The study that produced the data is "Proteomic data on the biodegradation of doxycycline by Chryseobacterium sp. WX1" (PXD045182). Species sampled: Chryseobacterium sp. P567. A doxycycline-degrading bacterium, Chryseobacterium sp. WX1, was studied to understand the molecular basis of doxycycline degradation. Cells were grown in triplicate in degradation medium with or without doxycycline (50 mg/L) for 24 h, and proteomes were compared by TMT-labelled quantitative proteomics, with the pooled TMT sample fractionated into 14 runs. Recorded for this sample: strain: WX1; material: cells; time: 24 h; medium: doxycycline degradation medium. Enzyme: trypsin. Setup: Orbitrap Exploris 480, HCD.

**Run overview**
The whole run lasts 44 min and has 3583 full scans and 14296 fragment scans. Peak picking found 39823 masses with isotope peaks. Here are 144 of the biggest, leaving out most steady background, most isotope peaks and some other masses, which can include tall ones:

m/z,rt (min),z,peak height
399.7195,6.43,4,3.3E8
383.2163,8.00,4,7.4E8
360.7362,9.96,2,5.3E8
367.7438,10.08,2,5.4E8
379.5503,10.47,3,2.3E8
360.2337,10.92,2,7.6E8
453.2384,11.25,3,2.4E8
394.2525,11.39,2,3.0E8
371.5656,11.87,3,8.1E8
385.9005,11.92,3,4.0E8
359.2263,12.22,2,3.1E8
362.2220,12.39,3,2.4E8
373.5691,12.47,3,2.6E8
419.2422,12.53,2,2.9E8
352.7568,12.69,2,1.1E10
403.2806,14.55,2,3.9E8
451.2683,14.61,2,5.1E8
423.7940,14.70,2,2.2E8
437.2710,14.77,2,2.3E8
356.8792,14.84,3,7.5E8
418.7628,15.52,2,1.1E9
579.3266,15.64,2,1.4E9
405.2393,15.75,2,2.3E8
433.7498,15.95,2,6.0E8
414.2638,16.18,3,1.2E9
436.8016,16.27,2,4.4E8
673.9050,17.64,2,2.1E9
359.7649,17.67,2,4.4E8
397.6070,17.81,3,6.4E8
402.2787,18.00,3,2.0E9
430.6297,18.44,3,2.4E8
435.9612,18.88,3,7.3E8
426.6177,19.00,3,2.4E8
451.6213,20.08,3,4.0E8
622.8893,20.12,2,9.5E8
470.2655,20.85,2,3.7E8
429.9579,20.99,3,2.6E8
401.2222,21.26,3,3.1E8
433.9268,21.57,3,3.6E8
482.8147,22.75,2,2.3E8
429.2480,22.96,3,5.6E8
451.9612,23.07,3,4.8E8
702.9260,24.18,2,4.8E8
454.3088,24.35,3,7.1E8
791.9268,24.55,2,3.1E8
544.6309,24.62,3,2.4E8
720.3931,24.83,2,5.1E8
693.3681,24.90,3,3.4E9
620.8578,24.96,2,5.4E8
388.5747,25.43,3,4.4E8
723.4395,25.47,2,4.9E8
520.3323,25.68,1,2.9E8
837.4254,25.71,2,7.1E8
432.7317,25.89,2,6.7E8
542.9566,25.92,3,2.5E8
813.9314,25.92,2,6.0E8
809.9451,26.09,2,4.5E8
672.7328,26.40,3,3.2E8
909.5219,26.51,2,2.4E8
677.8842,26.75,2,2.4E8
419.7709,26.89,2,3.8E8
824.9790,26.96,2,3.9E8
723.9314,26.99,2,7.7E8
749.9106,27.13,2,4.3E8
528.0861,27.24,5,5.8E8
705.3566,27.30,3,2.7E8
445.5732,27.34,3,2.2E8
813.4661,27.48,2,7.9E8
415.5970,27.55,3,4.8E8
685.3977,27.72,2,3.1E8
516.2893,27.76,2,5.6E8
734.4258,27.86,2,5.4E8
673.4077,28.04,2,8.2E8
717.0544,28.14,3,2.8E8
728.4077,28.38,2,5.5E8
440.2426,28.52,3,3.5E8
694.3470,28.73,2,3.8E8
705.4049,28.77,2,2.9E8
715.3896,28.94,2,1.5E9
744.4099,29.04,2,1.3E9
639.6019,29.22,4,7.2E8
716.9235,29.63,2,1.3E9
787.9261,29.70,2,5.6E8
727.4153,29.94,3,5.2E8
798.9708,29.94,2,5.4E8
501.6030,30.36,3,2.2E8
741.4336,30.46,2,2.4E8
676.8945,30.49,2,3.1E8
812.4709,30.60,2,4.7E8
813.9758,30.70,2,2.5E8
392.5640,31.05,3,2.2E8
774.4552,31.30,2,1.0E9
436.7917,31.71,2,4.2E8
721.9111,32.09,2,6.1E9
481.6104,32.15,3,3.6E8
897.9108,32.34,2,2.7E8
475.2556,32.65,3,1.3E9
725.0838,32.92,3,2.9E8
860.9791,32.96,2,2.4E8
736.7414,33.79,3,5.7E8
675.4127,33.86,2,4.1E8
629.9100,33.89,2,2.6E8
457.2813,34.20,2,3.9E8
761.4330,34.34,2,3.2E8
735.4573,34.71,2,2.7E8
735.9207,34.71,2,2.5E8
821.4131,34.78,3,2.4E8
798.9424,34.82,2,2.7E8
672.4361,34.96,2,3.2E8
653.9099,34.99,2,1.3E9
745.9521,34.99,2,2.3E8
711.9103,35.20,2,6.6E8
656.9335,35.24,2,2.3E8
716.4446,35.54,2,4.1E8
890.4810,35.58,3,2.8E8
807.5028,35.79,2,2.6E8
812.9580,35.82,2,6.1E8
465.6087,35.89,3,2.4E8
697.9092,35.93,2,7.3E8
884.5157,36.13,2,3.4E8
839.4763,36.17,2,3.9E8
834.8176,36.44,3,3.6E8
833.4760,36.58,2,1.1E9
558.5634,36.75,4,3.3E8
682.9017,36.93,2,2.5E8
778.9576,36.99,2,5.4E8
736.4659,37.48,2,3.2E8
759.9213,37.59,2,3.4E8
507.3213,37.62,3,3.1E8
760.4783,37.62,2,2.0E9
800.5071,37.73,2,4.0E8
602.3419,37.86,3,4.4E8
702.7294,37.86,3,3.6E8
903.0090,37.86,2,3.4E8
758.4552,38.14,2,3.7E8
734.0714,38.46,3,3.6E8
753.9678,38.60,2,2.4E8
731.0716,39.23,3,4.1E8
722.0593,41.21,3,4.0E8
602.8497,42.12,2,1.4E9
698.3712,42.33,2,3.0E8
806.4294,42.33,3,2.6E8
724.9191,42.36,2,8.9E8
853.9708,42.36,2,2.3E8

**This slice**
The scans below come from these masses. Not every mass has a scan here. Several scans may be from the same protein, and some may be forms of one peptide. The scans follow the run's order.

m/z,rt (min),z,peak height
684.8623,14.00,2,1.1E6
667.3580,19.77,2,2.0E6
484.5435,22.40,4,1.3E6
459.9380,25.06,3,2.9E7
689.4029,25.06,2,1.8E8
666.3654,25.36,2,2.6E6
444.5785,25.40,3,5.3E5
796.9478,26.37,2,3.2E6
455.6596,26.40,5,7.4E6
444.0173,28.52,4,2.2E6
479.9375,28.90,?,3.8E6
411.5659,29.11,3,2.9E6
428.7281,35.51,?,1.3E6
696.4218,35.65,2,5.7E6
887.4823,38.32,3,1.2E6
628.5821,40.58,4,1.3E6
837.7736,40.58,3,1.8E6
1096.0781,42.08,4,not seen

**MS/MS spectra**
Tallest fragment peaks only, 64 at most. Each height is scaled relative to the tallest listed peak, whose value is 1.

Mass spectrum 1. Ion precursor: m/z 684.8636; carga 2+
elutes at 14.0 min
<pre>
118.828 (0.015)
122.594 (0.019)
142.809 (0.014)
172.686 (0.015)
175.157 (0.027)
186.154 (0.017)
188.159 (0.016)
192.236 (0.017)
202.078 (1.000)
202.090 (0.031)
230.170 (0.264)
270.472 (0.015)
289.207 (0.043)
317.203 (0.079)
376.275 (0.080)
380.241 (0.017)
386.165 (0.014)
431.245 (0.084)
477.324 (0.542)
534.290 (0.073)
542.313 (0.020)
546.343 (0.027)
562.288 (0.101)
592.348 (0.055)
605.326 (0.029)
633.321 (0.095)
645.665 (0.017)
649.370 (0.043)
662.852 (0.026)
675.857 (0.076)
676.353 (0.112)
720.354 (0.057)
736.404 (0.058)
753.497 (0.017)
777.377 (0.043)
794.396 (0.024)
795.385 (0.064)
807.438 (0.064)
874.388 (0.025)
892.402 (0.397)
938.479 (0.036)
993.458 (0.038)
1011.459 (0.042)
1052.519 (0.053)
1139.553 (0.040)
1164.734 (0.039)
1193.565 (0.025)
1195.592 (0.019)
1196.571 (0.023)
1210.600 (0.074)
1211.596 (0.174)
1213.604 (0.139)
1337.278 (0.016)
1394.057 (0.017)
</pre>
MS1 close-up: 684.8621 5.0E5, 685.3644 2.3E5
First choice: [TMT6plex]-SNMASGN[Deamidated]TK[TMT6plex]
Reliability: almost certain
Annotated peaks: y2+ at 477.324; b7+ at 892.402; whole tag at 230.170; p-NH3++ at 676.353; b3+ at 562.288; b4+ at 633.321; b2+ at 431.245; y1+ at 376.275; b1+ at 317.203; p-H2O++ at 675.857; a3+ at 534.290; y6+ at 807.438; y5+ at 736.404; b5+ at 720.354; y3+ at 592.348; y8+ at 1052.519; b6+ at 777.377; a1+ at 289.207; y4+ at 649.370; b8+ at 993.458; y7+ at 938.479; a4+ at 605.326; b7-H2O+ at 874.388

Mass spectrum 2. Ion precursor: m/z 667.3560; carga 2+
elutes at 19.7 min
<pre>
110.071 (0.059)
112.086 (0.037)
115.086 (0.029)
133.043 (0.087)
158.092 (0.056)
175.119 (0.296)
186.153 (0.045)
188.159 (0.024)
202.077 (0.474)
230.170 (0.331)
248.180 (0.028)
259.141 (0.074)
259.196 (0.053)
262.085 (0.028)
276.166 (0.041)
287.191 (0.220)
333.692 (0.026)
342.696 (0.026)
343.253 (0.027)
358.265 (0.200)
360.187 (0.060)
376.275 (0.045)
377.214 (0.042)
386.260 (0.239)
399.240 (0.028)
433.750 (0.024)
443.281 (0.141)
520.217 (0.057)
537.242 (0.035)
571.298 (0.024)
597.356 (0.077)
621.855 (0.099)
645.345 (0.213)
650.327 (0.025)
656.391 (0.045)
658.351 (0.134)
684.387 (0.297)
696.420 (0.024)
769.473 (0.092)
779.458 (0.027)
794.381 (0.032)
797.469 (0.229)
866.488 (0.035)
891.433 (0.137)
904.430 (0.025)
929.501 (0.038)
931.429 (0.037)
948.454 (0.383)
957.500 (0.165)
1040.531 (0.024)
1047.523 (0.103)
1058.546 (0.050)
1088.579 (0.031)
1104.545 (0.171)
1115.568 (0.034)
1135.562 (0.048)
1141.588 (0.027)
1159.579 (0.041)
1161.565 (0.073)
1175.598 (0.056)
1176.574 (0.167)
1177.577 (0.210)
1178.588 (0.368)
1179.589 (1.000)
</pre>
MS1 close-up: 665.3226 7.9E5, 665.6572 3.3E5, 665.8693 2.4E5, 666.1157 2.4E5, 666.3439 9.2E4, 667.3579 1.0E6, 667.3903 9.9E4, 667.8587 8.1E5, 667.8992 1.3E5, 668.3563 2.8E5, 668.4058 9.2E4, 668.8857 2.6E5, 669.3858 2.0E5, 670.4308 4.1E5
First choice: [TMT6plex]-GVGPGSIC[Carbamidomethyl]TTR
Reliability: almost certain
Annotated peaks: y9+ at 948.454; whole tag at 230.170; b6+ at 684.387; y1+ at 175.119; b2+ at 386.260; b7+ at 797.469; b1+ at 287.191; a2+ at 358.265; b8+ at 957.500; b3+ at 443.281; y8+ at 891.433; p-H2O++ at 658.351; y10+ at 1047.523; a7+ at 769.473; Imm-C(cam) at 133.043; b5+ at 597.356; y2-NH3+ at 259.141; y3-NH3+ at 360.187; y4-NH3+ at 520.217; y1-NH3+ at 158.092; a1+ at 259.196; b9+ at 1058.546; a6+ at 656.391; y3+ at 377.214; y2+ at 276.166; a8+ at 929.501; Imm-R-NH3 at 112.086; y9-NH3+ at 931.429; y4+ at 537.242; y7+ at 794.381; int. C[Carbamidomethyl]T at 262.085; b7-H2O+ at 779.458; b10-H2O+ at 1141.588; y5+ at 650.327; b9-H2O+ at 1040.531

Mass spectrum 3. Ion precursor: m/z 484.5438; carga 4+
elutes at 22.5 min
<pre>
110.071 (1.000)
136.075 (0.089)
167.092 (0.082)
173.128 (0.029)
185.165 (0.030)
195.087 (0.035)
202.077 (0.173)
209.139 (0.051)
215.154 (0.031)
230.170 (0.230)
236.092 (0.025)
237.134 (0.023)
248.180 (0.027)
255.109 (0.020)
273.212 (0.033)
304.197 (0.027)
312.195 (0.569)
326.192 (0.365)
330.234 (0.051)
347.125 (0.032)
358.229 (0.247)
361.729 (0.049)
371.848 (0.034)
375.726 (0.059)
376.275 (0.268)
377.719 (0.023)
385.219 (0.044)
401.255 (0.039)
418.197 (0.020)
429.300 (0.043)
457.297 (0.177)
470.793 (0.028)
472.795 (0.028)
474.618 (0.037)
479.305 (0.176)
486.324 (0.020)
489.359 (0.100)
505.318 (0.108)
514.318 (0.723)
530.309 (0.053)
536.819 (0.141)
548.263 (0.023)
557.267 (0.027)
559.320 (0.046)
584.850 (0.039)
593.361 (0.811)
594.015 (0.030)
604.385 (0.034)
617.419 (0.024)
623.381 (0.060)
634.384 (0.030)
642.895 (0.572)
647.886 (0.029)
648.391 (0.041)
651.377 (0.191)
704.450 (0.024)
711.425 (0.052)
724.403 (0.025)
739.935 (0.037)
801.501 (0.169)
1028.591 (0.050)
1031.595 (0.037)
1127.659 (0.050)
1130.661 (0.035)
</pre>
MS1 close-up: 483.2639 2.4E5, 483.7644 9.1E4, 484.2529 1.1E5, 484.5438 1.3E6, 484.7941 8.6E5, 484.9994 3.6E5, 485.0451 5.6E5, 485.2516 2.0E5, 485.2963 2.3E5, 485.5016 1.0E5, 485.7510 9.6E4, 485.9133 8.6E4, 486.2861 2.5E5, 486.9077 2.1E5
First choice: [TMT6plex]-QVGHVLDRPSQLK[TMT6plex]
Reliability: almost certain
Annotated peaks: Imm-H at 110.071; y8++ at 593.361; b3+ at 514.318; y9++ at 642.895; b4++ at 326.192; y1+ at 376.275; b1+ at 358.229; whole tag at 230.170; b4+ at 651.377; b2+ at 457.297; y6++ at 479.305; y5+ at 801.501; y7++ at 536.819; y2+ at 489.359; int. GH-CO at 167.092; a4+ at 623.381; b5++ at 375.726; y10++ at 711.425; a1+ at 330.234; int. HV-CO at 209.139; b8-NH3++ at 559.320; int. LDR at 385.219; a2+ at 429.300; y8-NH3++ at 584.850; y5++ at 401.255; y10+++ at 474.618; y11++ at 739.935; int. GH at 195.087; y9-NH3++ at 634.384; y6-NH3++ at 470.793; y4+ at 704.450; y3+ at 617.419; int. HV at 237.134; a3+ at 486.324

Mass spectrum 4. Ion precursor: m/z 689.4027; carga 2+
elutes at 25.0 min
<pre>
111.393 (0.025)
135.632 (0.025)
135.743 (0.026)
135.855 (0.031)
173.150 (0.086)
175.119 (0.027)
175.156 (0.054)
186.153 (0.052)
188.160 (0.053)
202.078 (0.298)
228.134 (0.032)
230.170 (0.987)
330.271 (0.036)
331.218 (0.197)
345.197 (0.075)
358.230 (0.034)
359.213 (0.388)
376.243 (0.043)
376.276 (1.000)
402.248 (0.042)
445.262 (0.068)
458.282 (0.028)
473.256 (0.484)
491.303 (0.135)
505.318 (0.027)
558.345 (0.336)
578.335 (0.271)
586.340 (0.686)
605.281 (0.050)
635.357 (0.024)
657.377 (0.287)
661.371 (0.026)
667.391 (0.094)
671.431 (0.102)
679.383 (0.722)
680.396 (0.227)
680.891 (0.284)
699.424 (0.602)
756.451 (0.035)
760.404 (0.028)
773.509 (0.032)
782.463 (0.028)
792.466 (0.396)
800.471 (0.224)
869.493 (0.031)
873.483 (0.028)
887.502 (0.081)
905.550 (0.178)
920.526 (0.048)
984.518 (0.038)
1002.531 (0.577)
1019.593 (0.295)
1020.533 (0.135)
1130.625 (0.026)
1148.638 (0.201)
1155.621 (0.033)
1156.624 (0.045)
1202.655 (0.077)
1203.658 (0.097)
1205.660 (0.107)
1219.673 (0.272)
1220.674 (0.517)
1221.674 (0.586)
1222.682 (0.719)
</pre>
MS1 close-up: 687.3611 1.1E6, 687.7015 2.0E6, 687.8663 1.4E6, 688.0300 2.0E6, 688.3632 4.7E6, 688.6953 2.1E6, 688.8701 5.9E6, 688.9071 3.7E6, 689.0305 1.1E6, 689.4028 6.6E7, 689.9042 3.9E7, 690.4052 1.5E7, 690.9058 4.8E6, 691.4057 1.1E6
First choice: [TMT6plex]-ENLITSDK[TMT6plex]
Reliability: almost certain
Annotated peaks: y1+ at 376.276; whole tag at 230.170; y4+ at 679.383; b3+ at 586.340; b4+ at 699.424; b7+ at 1002.531; b2+ at 473.256; y5+ at 792.466; b1+ at 359.213; a3+ at 558.345; y7+ at 1019.593; p-NH3++ at 680.891; y3+ at 578.335; p-H2O++ at 680.396; b5+ at 800.471; a1+ at 331.218; y6+ at 905.550; y2+ at 491.303; a4+ at 671.431; b6+ at 887.502; a2+ at 445.262; b7-H2O+ at 984.518; int. NL at 228.134; b6-H2O+ at 869.493; b5-H2O+ at 782.463; y4-H2O+ at 661.371

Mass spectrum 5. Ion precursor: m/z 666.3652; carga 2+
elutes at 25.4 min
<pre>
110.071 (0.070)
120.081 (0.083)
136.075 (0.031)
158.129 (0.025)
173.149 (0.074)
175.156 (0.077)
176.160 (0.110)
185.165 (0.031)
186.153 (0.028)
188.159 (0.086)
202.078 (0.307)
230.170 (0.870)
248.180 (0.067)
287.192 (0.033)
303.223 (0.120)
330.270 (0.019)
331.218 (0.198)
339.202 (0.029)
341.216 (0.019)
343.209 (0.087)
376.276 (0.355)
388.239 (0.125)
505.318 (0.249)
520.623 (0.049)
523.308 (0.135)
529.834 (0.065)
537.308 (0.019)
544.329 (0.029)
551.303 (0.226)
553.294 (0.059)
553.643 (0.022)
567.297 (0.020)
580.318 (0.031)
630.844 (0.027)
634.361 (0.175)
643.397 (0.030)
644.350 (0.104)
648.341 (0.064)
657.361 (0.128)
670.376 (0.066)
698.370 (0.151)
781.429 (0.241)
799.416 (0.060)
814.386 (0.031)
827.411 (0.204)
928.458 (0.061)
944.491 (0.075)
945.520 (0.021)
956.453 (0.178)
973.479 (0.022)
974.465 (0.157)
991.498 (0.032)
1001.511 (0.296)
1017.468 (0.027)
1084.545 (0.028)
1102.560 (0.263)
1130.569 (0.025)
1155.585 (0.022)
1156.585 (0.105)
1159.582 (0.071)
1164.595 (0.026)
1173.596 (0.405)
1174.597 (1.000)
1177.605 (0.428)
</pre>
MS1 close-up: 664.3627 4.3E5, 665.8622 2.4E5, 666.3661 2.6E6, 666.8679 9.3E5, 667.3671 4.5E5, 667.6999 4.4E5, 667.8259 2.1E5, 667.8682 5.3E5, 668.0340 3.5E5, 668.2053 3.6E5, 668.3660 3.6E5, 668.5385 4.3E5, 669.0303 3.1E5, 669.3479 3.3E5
First choice: [TMT6plex]-TGYFEEK[TMT6plex]
Reliability: almost certain
Annotated peaks: whole tag at 230.170; y1+ at 376.276; y6+ at 1001.511; y2+ at 505.318; y4+ at 781.429; b3+ at 551.303; b5+ at 827.411; b1+ at 331.218; b6+ at 956.453; y3+ at 634.361; b4+ at 698.370; a3+ at 523.308; p-H2O++ at 657.361; b2+ at 388.239; a1+ at 303.223; Imm-F at 120.081; y5+ at 944.491; a4+ at 670.376; a6+ at 928.458; a5+ at 799.416; Imm-Y at 136.075

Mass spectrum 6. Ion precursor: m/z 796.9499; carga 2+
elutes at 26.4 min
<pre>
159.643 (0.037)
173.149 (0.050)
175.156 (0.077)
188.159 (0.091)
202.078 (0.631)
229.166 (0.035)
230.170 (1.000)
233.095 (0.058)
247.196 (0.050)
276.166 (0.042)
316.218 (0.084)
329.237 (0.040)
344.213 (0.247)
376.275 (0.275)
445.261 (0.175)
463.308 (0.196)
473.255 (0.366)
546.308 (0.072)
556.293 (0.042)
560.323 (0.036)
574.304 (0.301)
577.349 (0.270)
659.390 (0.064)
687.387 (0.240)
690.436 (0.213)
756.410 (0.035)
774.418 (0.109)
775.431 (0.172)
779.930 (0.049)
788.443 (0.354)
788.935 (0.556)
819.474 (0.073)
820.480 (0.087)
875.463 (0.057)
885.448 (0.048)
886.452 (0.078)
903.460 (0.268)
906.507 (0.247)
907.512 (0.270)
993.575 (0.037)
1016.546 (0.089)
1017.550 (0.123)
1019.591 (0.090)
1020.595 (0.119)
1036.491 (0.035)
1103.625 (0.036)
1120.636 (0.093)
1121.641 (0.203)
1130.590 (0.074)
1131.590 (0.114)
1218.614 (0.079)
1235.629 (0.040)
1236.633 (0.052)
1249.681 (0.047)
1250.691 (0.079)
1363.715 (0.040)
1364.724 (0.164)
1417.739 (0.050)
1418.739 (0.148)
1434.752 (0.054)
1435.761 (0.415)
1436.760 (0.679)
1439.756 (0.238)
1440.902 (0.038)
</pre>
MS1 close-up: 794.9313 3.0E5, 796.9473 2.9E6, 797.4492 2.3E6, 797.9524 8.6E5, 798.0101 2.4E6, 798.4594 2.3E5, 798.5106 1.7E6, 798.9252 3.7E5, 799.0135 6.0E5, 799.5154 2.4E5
First choice: [TMT6plex]-NETLSELNSK[TMT6plex]
Reliability: almost certain
Annotated peaks: whole tag at 230.170; b2+ at 473.255; b3+ at 574.304; y1+ at 376.275; y3+ at 577.349; y6+ iso1 at 907.512; b6+ at 903.460; b1+ at 344.213; y6+ at 906.507; b4+ at 687.387; y4+ at 690.436; y2+ at 463.308; a2+ at 445.261; b5+ at 774.418; y8+ at 1120.636; y7+ at 1019.591; b7+ at 1016.546; a1+ at 316.218; b8+ at 1130.590; y5+ at 819.474; a3+ at 546.308; a4+ at 659.390; a6+ at 875.463; b6-H2O+ at 885.448; y9+ at 1249.681; b3-H2O+ at 556.293; y3-NH3+ at 560.323; b5-H2O+ at 756.410

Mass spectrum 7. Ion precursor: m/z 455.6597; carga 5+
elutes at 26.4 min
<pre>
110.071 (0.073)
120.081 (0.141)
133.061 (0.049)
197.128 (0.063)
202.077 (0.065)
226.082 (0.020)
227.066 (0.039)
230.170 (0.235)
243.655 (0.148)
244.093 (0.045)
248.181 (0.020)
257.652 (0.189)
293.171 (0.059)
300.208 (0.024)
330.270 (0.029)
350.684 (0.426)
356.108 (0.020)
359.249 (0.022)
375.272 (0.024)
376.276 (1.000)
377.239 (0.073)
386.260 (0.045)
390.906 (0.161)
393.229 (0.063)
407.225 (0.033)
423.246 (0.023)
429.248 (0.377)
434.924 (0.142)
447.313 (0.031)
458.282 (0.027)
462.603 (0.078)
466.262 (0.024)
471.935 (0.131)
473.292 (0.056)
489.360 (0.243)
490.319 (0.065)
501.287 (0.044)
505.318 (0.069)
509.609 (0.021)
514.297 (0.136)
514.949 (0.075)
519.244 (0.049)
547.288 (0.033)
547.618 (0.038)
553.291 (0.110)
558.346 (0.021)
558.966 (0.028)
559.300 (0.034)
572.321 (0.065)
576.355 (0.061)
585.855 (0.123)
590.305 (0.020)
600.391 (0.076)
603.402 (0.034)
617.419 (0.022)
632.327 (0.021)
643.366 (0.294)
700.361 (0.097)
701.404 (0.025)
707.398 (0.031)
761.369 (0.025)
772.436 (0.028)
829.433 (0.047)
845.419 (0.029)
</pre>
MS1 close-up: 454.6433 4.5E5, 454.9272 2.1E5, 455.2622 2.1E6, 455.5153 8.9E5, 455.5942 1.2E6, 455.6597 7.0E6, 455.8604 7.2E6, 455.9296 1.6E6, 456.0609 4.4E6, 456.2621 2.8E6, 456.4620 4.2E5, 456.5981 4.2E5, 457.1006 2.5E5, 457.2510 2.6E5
First choice: [TMT6plex]-FHADIK[TMT6plex]DQEDQIK[TMT6plex]
Reliability: almost certain
Annotated peaks: y1+ at 376.276; b4++ at 350.684; b7+++ at 429.248; b7++ at 643.366; y2+ at 489.360; whole tag at 230.170; b2++ at 257.652; b6+++ at 390.906; Imm-F at 120.081; b2+ at 514.297; b8+++ at 471.935; b6++ at 585.855; b10+++ at 553.291; b4+ at 700.361; y3-NH3+ at 600.391; b9+++ at 514.949; b1+ at 377.239; Imm-H at 110.071; b3++ at 293.171; int. K[TMT6plex]D at 473.292; b10++ at 829.433; int. DQ at 244.093; b5++ at 407.225; b8++ at 707.398; int. DIK[TMT6plex]D at 701.404; y1-NH3+ at 359.249; y3+ at 617.419

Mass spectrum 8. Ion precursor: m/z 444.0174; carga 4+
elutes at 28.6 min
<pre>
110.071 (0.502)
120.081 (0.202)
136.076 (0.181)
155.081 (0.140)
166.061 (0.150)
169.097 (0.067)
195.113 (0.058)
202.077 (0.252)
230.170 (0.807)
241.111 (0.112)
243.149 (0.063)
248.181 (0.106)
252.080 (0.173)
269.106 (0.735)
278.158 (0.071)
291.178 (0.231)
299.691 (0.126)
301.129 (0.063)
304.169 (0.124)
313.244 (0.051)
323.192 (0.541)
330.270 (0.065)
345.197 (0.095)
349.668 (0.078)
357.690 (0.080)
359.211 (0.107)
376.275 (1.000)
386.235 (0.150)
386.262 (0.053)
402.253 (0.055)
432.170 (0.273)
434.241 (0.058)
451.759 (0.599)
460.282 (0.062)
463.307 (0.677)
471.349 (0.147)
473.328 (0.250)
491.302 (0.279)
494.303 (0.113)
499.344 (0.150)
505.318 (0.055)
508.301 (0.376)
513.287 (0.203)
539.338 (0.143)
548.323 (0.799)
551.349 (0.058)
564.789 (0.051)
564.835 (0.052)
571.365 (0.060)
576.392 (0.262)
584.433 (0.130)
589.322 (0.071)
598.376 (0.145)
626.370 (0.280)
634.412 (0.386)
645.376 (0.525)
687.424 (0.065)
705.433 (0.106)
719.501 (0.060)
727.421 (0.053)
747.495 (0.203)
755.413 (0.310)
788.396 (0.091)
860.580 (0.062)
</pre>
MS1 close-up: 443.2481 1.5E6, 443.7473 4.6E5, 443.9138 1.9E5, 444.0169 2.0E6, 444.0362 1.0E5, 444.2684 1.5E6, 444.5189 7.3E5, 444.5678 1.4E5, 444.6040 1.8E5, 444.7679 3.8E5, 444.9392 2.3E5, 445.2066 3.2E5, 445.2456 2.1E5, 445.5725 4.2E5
First choice: MHYIK[TMT6plex]LLPGDK[TMT6plex]
Reliability: almost certain
Annotated peaks: y1+ at 376.275; whole tag at 230.170; y3+ at 548.323; b2+ at 269.106; b5++ at 451.759; y4++ at 323.192; y4+ at 645.376; Imm-H at 110.071; int. YIK[TMT6plex] at 634.412; b6++ at 508.301; y2+ at 491.302; b3+ at 432.170; int. YIK[TMT6plex]L at 747.495; Imm-Y at 136.076; int. IK[TMT6plex] at 471.349; int. PG at 155.081; int. IK[TMT6plex]L at 584.433; a2+ at 241.111; int. HY at 301.129

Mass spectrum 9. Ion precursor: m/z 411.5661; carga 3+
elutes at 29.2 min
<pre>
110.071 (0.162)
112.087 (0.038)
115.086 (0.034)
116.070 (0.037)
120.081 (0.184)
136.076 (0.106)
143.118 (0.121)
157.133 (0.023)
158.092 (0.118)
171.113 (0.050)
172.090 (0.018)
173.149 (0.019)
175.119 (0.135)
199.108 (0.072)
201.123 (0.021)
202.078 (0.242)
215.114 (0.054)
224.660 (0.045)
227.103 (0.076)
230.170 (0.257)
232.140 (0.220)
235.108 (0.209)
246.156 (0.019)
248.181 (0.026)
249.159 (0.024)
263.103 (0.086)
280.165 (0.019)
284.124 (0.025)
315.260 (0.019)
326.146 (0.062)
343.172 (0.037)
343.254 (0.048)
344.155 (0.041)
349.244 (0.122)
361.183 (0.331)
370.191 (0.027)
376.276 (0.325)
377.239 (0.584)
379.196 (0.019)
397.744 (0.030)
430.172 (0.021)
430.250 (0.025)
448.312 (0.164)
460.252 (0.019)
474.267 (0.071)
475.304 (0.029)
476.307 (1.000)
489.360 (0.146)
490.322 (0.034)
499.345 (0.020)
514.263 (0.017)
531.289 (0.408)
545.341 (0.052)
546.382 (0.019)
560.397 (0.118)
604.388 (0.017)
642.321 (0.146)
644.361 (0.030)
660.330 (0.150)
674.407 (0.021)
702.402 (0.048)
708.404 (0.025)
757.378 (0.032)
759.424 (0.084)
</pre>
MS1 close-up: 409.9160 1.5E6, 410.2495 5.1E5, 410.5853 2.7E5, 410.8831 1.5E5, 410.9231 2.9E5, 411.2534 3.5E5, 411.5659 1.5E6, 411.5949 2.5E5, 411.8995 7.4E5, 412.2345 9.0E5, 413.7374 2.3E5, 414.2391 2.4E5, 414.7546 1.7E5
First choice: [TMT6plex]-FVPEGIEGR
Reliability: almost certain
Annotated peaks: b2+ at 476.307; b1+ at 377.239; y5+ at 531.289; y3+ at 361.183; whole tag at 230.170; y2+ at 232.140; Imm-F at 120.081; a2+ at 448.312; y6+ at 660.330; y6-H2O+ at 642.321; y1+ at 175.119; a1+ at 349.244; int. GI-CO at 143.118; y1-NH3+ at 158.092; b5+ at 759.424; int. PE at 227.103; int. PE-CO at 199.108; y4+ at 474.267; y2-NH3+ at 215.114; int. GI at 171.113; b4+ at 702.402; y3-NH3+ at 344.155; Imm-R-NH3 at 112.087; y3-H2O+ at 343.172; y7+ at 757.378; y7-H2O++ at 370.191; int. PEG at 284.124; a4+ at 674.407; y7++ at 379.196; y3-H2O++ at 172.090; y5-NH3+ at 514.263

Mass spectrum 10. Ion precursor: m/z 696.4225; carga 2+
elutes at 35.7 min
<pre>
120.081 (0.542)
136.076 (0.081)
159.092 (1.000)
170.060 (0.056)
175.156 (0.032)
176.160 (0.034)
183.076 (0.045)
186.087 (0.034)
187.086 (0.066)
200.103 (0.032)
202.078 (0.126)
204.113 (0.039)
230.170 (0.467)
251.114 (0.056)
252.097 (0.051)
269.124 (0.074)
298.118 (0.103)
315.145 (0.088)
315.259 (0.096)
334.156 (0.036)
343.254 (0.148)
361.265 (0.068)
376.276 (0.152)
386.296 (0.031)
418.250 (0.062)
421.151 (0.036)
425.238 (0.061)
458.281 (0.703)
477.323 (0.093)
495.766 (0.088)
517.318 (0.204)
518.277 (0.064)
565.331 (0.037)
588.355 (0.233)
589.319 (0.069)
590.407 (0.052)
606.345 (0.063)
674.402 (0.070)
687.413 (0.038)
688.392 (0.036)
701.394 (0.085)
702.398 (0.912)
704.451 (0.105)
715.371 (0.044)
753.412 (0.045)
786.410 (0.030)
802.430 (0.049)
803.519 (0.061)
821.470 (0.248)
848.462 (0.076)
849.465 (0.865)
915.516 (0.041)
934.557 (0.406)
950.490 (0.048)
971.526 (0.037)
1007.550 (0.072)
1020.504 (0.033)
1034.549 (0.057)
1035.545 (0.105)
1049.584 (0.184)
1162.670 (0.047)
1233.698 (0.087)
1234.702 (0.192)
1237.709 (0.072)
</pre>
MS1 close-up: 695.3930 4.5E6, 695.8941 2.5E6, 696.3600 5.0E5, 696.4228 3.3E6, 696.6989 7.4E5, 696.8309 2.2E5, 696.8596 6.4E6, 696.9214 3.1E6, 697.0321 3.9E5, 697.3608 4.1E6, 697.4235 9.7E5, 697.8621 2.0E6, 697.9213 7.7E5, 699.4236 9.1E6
First choice: [TMT6plex]-LN[Deamidated]MVNLTK[TMT6plex]
Reliability: almost certain
Annotated peaks: b2+ at 458.281; whole tag at 230.170; y6+ at 934.557; y7+ at 1049.584; y1+ at 376.276; b1+ at 343.254; y4+ at 704.451; a1+ at 315.259; y2+ at 477.323; b3+ at 589.319; y5+ at 803.519; y3+ at 590.407; b5+ at 802.430; b6+ at 915.516; p-H2O++ at 687.413; b4+ at 688.392

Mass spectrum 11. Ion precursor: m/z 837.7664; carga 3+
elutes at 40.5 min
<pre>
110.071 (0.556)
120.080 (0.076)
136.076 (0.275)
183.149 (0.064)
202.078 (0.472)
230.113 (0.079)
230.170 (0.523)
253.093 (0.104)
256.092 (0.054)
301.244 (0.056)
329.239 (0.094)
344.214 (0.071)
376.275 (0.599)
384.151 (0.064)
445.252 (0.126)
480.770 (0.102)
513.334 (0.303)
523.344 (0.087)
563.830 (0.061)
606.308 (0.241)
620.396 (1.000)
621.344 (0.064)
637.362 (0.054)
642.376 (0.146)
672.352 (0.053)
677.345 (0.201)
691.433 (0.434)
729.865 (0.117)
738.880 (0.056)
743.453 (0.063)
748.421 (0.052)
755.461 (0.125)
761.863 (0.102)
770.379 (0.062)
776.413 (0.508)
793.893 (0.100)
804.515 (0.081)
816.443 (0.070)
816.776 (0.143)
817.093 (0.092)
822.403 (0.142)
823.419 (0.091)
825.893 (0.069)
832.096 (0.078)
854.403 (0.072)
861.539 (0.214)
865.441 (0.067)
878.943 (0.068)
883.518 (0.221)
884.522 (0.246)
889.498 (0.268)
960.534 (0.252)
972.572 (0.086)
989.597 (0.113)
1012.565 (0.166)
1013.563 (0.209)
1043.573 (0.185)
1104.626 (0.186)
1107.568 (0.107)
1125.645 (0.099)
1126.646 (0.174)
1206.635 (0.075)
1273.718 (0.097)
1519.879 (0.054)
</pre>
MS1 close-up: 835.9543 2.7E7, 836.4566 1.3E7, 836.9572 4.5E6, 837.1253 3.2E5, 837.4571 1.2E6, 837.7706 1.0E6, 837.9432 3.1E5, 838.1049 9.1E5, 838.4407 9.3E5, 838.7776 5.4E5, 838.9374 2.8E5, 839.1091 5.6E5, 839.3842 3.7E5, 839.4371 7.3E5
First choice: [TMT6plex]-NFDAVLAM[Oxidation]YHDQGLAPFK[TMT6plex]
Reliability: highly likely
Annotated peaks: y3+ at 620.396; y1+ at 376.275; Imm-H at 110.071; whole tag at 230.170; b5+ at 776.413; y4+ at 691.433; Imm-Y at 136.076; b6+ at 889.498; b7+ at 960.534; b3+ at 606.308; y6+ at 861.539; b4+ at 677.345; y8+ at 1104.626; b8-CH4SO+ at 1043.573; p-CH4SO+++ iso1 at 816.776; y7+ at 989.597; b8+ at 1107.568; int. HD at 253.093; b11++ at 761.863; y2+ at 523.344; y7-NH3+ at 972.572; y5+ at 804.515; p-NH3+++ at 832.096; Imm-F at 120.080; b9-CH4SO+ at 1206.635; b13++ at 854.403; b1+ at 344.214; p-CH4SO+++ at 816.443; b12++ at 825.893; y9++ at 621.344; a5+ at 748.421

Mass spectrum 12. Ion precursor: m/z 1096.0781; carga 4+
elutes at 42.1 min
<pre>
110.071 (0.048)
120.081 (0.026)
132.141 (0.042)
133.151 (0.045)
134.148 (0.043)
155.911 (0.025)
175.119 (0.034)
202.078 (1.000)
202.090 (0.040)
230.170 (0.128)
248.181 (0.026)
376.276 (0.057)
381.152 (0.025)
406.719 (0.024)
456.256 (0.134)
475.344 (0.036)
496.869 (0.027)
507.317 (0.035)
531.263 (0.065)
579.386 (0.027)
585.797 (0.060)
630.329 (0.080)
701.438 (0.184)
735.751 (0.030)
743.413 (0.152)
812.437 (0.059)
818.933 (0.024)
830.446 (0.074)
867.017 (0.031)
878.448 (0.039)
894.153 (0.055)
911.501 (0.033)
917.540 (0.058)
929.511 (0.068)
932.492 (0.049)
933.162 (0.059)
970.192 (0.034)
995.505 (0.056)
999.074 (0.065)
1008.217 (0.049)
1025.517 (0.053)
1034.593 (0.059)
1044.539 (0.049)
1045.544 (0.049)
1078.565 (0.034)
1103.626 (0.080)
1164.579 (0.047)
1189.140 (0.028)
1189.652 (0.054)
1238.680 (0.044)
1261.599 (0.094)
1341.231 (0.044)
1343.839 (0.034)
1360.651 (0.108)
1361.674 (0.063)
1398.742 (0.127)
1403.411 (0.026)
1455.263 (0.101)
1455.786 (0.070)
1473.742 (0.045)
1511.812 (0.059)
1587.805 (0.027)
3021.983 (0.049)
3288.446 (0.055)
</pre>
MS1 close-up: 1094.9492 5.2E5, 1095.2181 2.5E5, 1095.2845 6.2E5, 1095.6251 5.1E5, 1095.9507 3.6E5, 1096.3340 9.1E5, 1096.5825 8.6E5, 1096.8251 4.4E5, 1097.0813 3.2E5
First choice: [TMT6plex]-EGDVLSVDC[Carbamidomethyl]GVILN[Deamidated]GFVGDHAYTFEIGEVK[TMT6plex]PEVK[TMT6plex]
Reliability: highly likely
Annotated peaks: y4+ at 701.438; b5+ at 743.413; whole tag at 230.170; b11+ at 1360.651; b10+ at 1261.599; b4+ at 630.329; b6+ at 830.446; b7+ at 929.511; y13++ at 999.074; b3+ at 531.263; b6-H2O+ at 812.437; y14++ at 1034.593; y12++ at 917.540; y1+ at 376.276; y20+++ at 894.153; y17++ iso1 at 1189.652; b8+ iso1 at 1045.544; b8+ at 1044.539; y21+++ at 932.492; Imm-H at 110.071; b12+ at 1473.742; y18++ at 1238.680; y2+ at 475.344; y22+++ at 970.192; y8+ at 1343.839; b7-H2O+ at 911.501; y11++ at 867.017; y15+++ at 735.751; y17++ at 1189.140; y6++ at 579.386; Imm-F at 120.081; int. GDHA at 381.152

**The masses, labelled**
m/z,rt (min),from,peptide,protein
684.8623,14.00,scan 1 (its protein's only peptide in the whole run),[TMT6plex]-SNMASGN[Deamidated]TK[TMT6plex],Lipoprotein (A0AAD1DXZ8) (rests on one peptide)
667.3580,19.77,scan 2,[TMT6plex]-GVGPGSIC[Carbamidomethyl]TTR,guaB
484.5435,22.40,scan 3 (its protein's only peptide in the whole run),[TMT6plex]-QVGHVLDRPSQLK[TMT6plex],Glycoside hydrolase (A0A0N0IYK4) (rests on one peptide)
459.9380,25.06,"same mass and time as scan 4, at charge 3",[TMT6plex]-ENLITSDK[TMT6plex],a variant or close relative of guaB
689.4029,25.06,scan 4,[TMT6plex]-ENLITSDK[TMT6plex],a variant or close relative of guaB
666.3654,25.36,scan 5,[TMT6plex]-TGYFEEK[TMT6plex],pdxA
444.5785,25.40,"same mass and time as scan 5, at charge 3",[TMT6plex]-TGYFEEK[TMT6plex],pdxA
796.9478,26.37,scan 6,[TMT6plex]-NETLSELNSK[TMT6plex],a variant or close relative of Zinc ribbon domain (A0A411DLF6)
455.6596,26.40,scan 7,[TMT6plex]-FHADIK[TMT6plex]DQEDQIK[TMT6plex],Zinc ribbon domain (A0A411DLF6)
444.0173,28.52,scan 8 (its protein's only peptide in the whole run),MHYIK[TMT6plex]LLPGDK[TMT6plex],infA (rests on one peptide)
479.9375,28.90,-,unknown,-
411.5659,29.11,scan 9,[TMT6plex]-FVPEGIEGR,guaB
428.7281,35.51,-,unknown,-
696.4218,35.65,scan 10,[TMT6plex]-LN[Deamidated]MVNLTK[TMT6plex],pdxA
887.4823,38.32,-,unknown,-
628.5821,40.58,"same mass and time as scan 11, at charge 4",[TMT6plex]-NFDAVLAM[Oxidation]YHDQGLAPFK[TMT6plex],pdxA
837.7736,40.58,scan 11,[TMT6plex]-NFDAVLAM[Oxidation]YHDQGLAPFK[TMT6plex],pdxA
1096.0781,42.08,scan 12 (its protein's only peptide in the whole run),[TMT6plex]-EGDVLSVDC[Carbamidomethyl]GVILN[Deamidated]GFVGDHAYTFEIGEVK[TMT6plex]PEVK[TMT6plex],map (rests on one peptide)

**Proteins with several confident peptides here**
- Scans 2, 4 and 9: 3 peptides of Inosine-5'-monophosphate dehydrogenase (guaB, A0A411DHV2, Chryseobacterium indologenes) or of its close relatives.
- Scans 5, 10 and 11: 3 peptides of 4-hydroxythreonine-4-phosphate dehydrogenase PdxA (pdxA, A0AAD1DVW7, Chryseobacterium indologenes). These scans cover residues 76-83, 141-147 and 260-277 of its 363 residues.
- Scans 6 and 7: 2 peptides of Zinc ribbon domain (EU348_08440, A0A411DLF6, Chryseobacterium indologenes) or of its close relatives.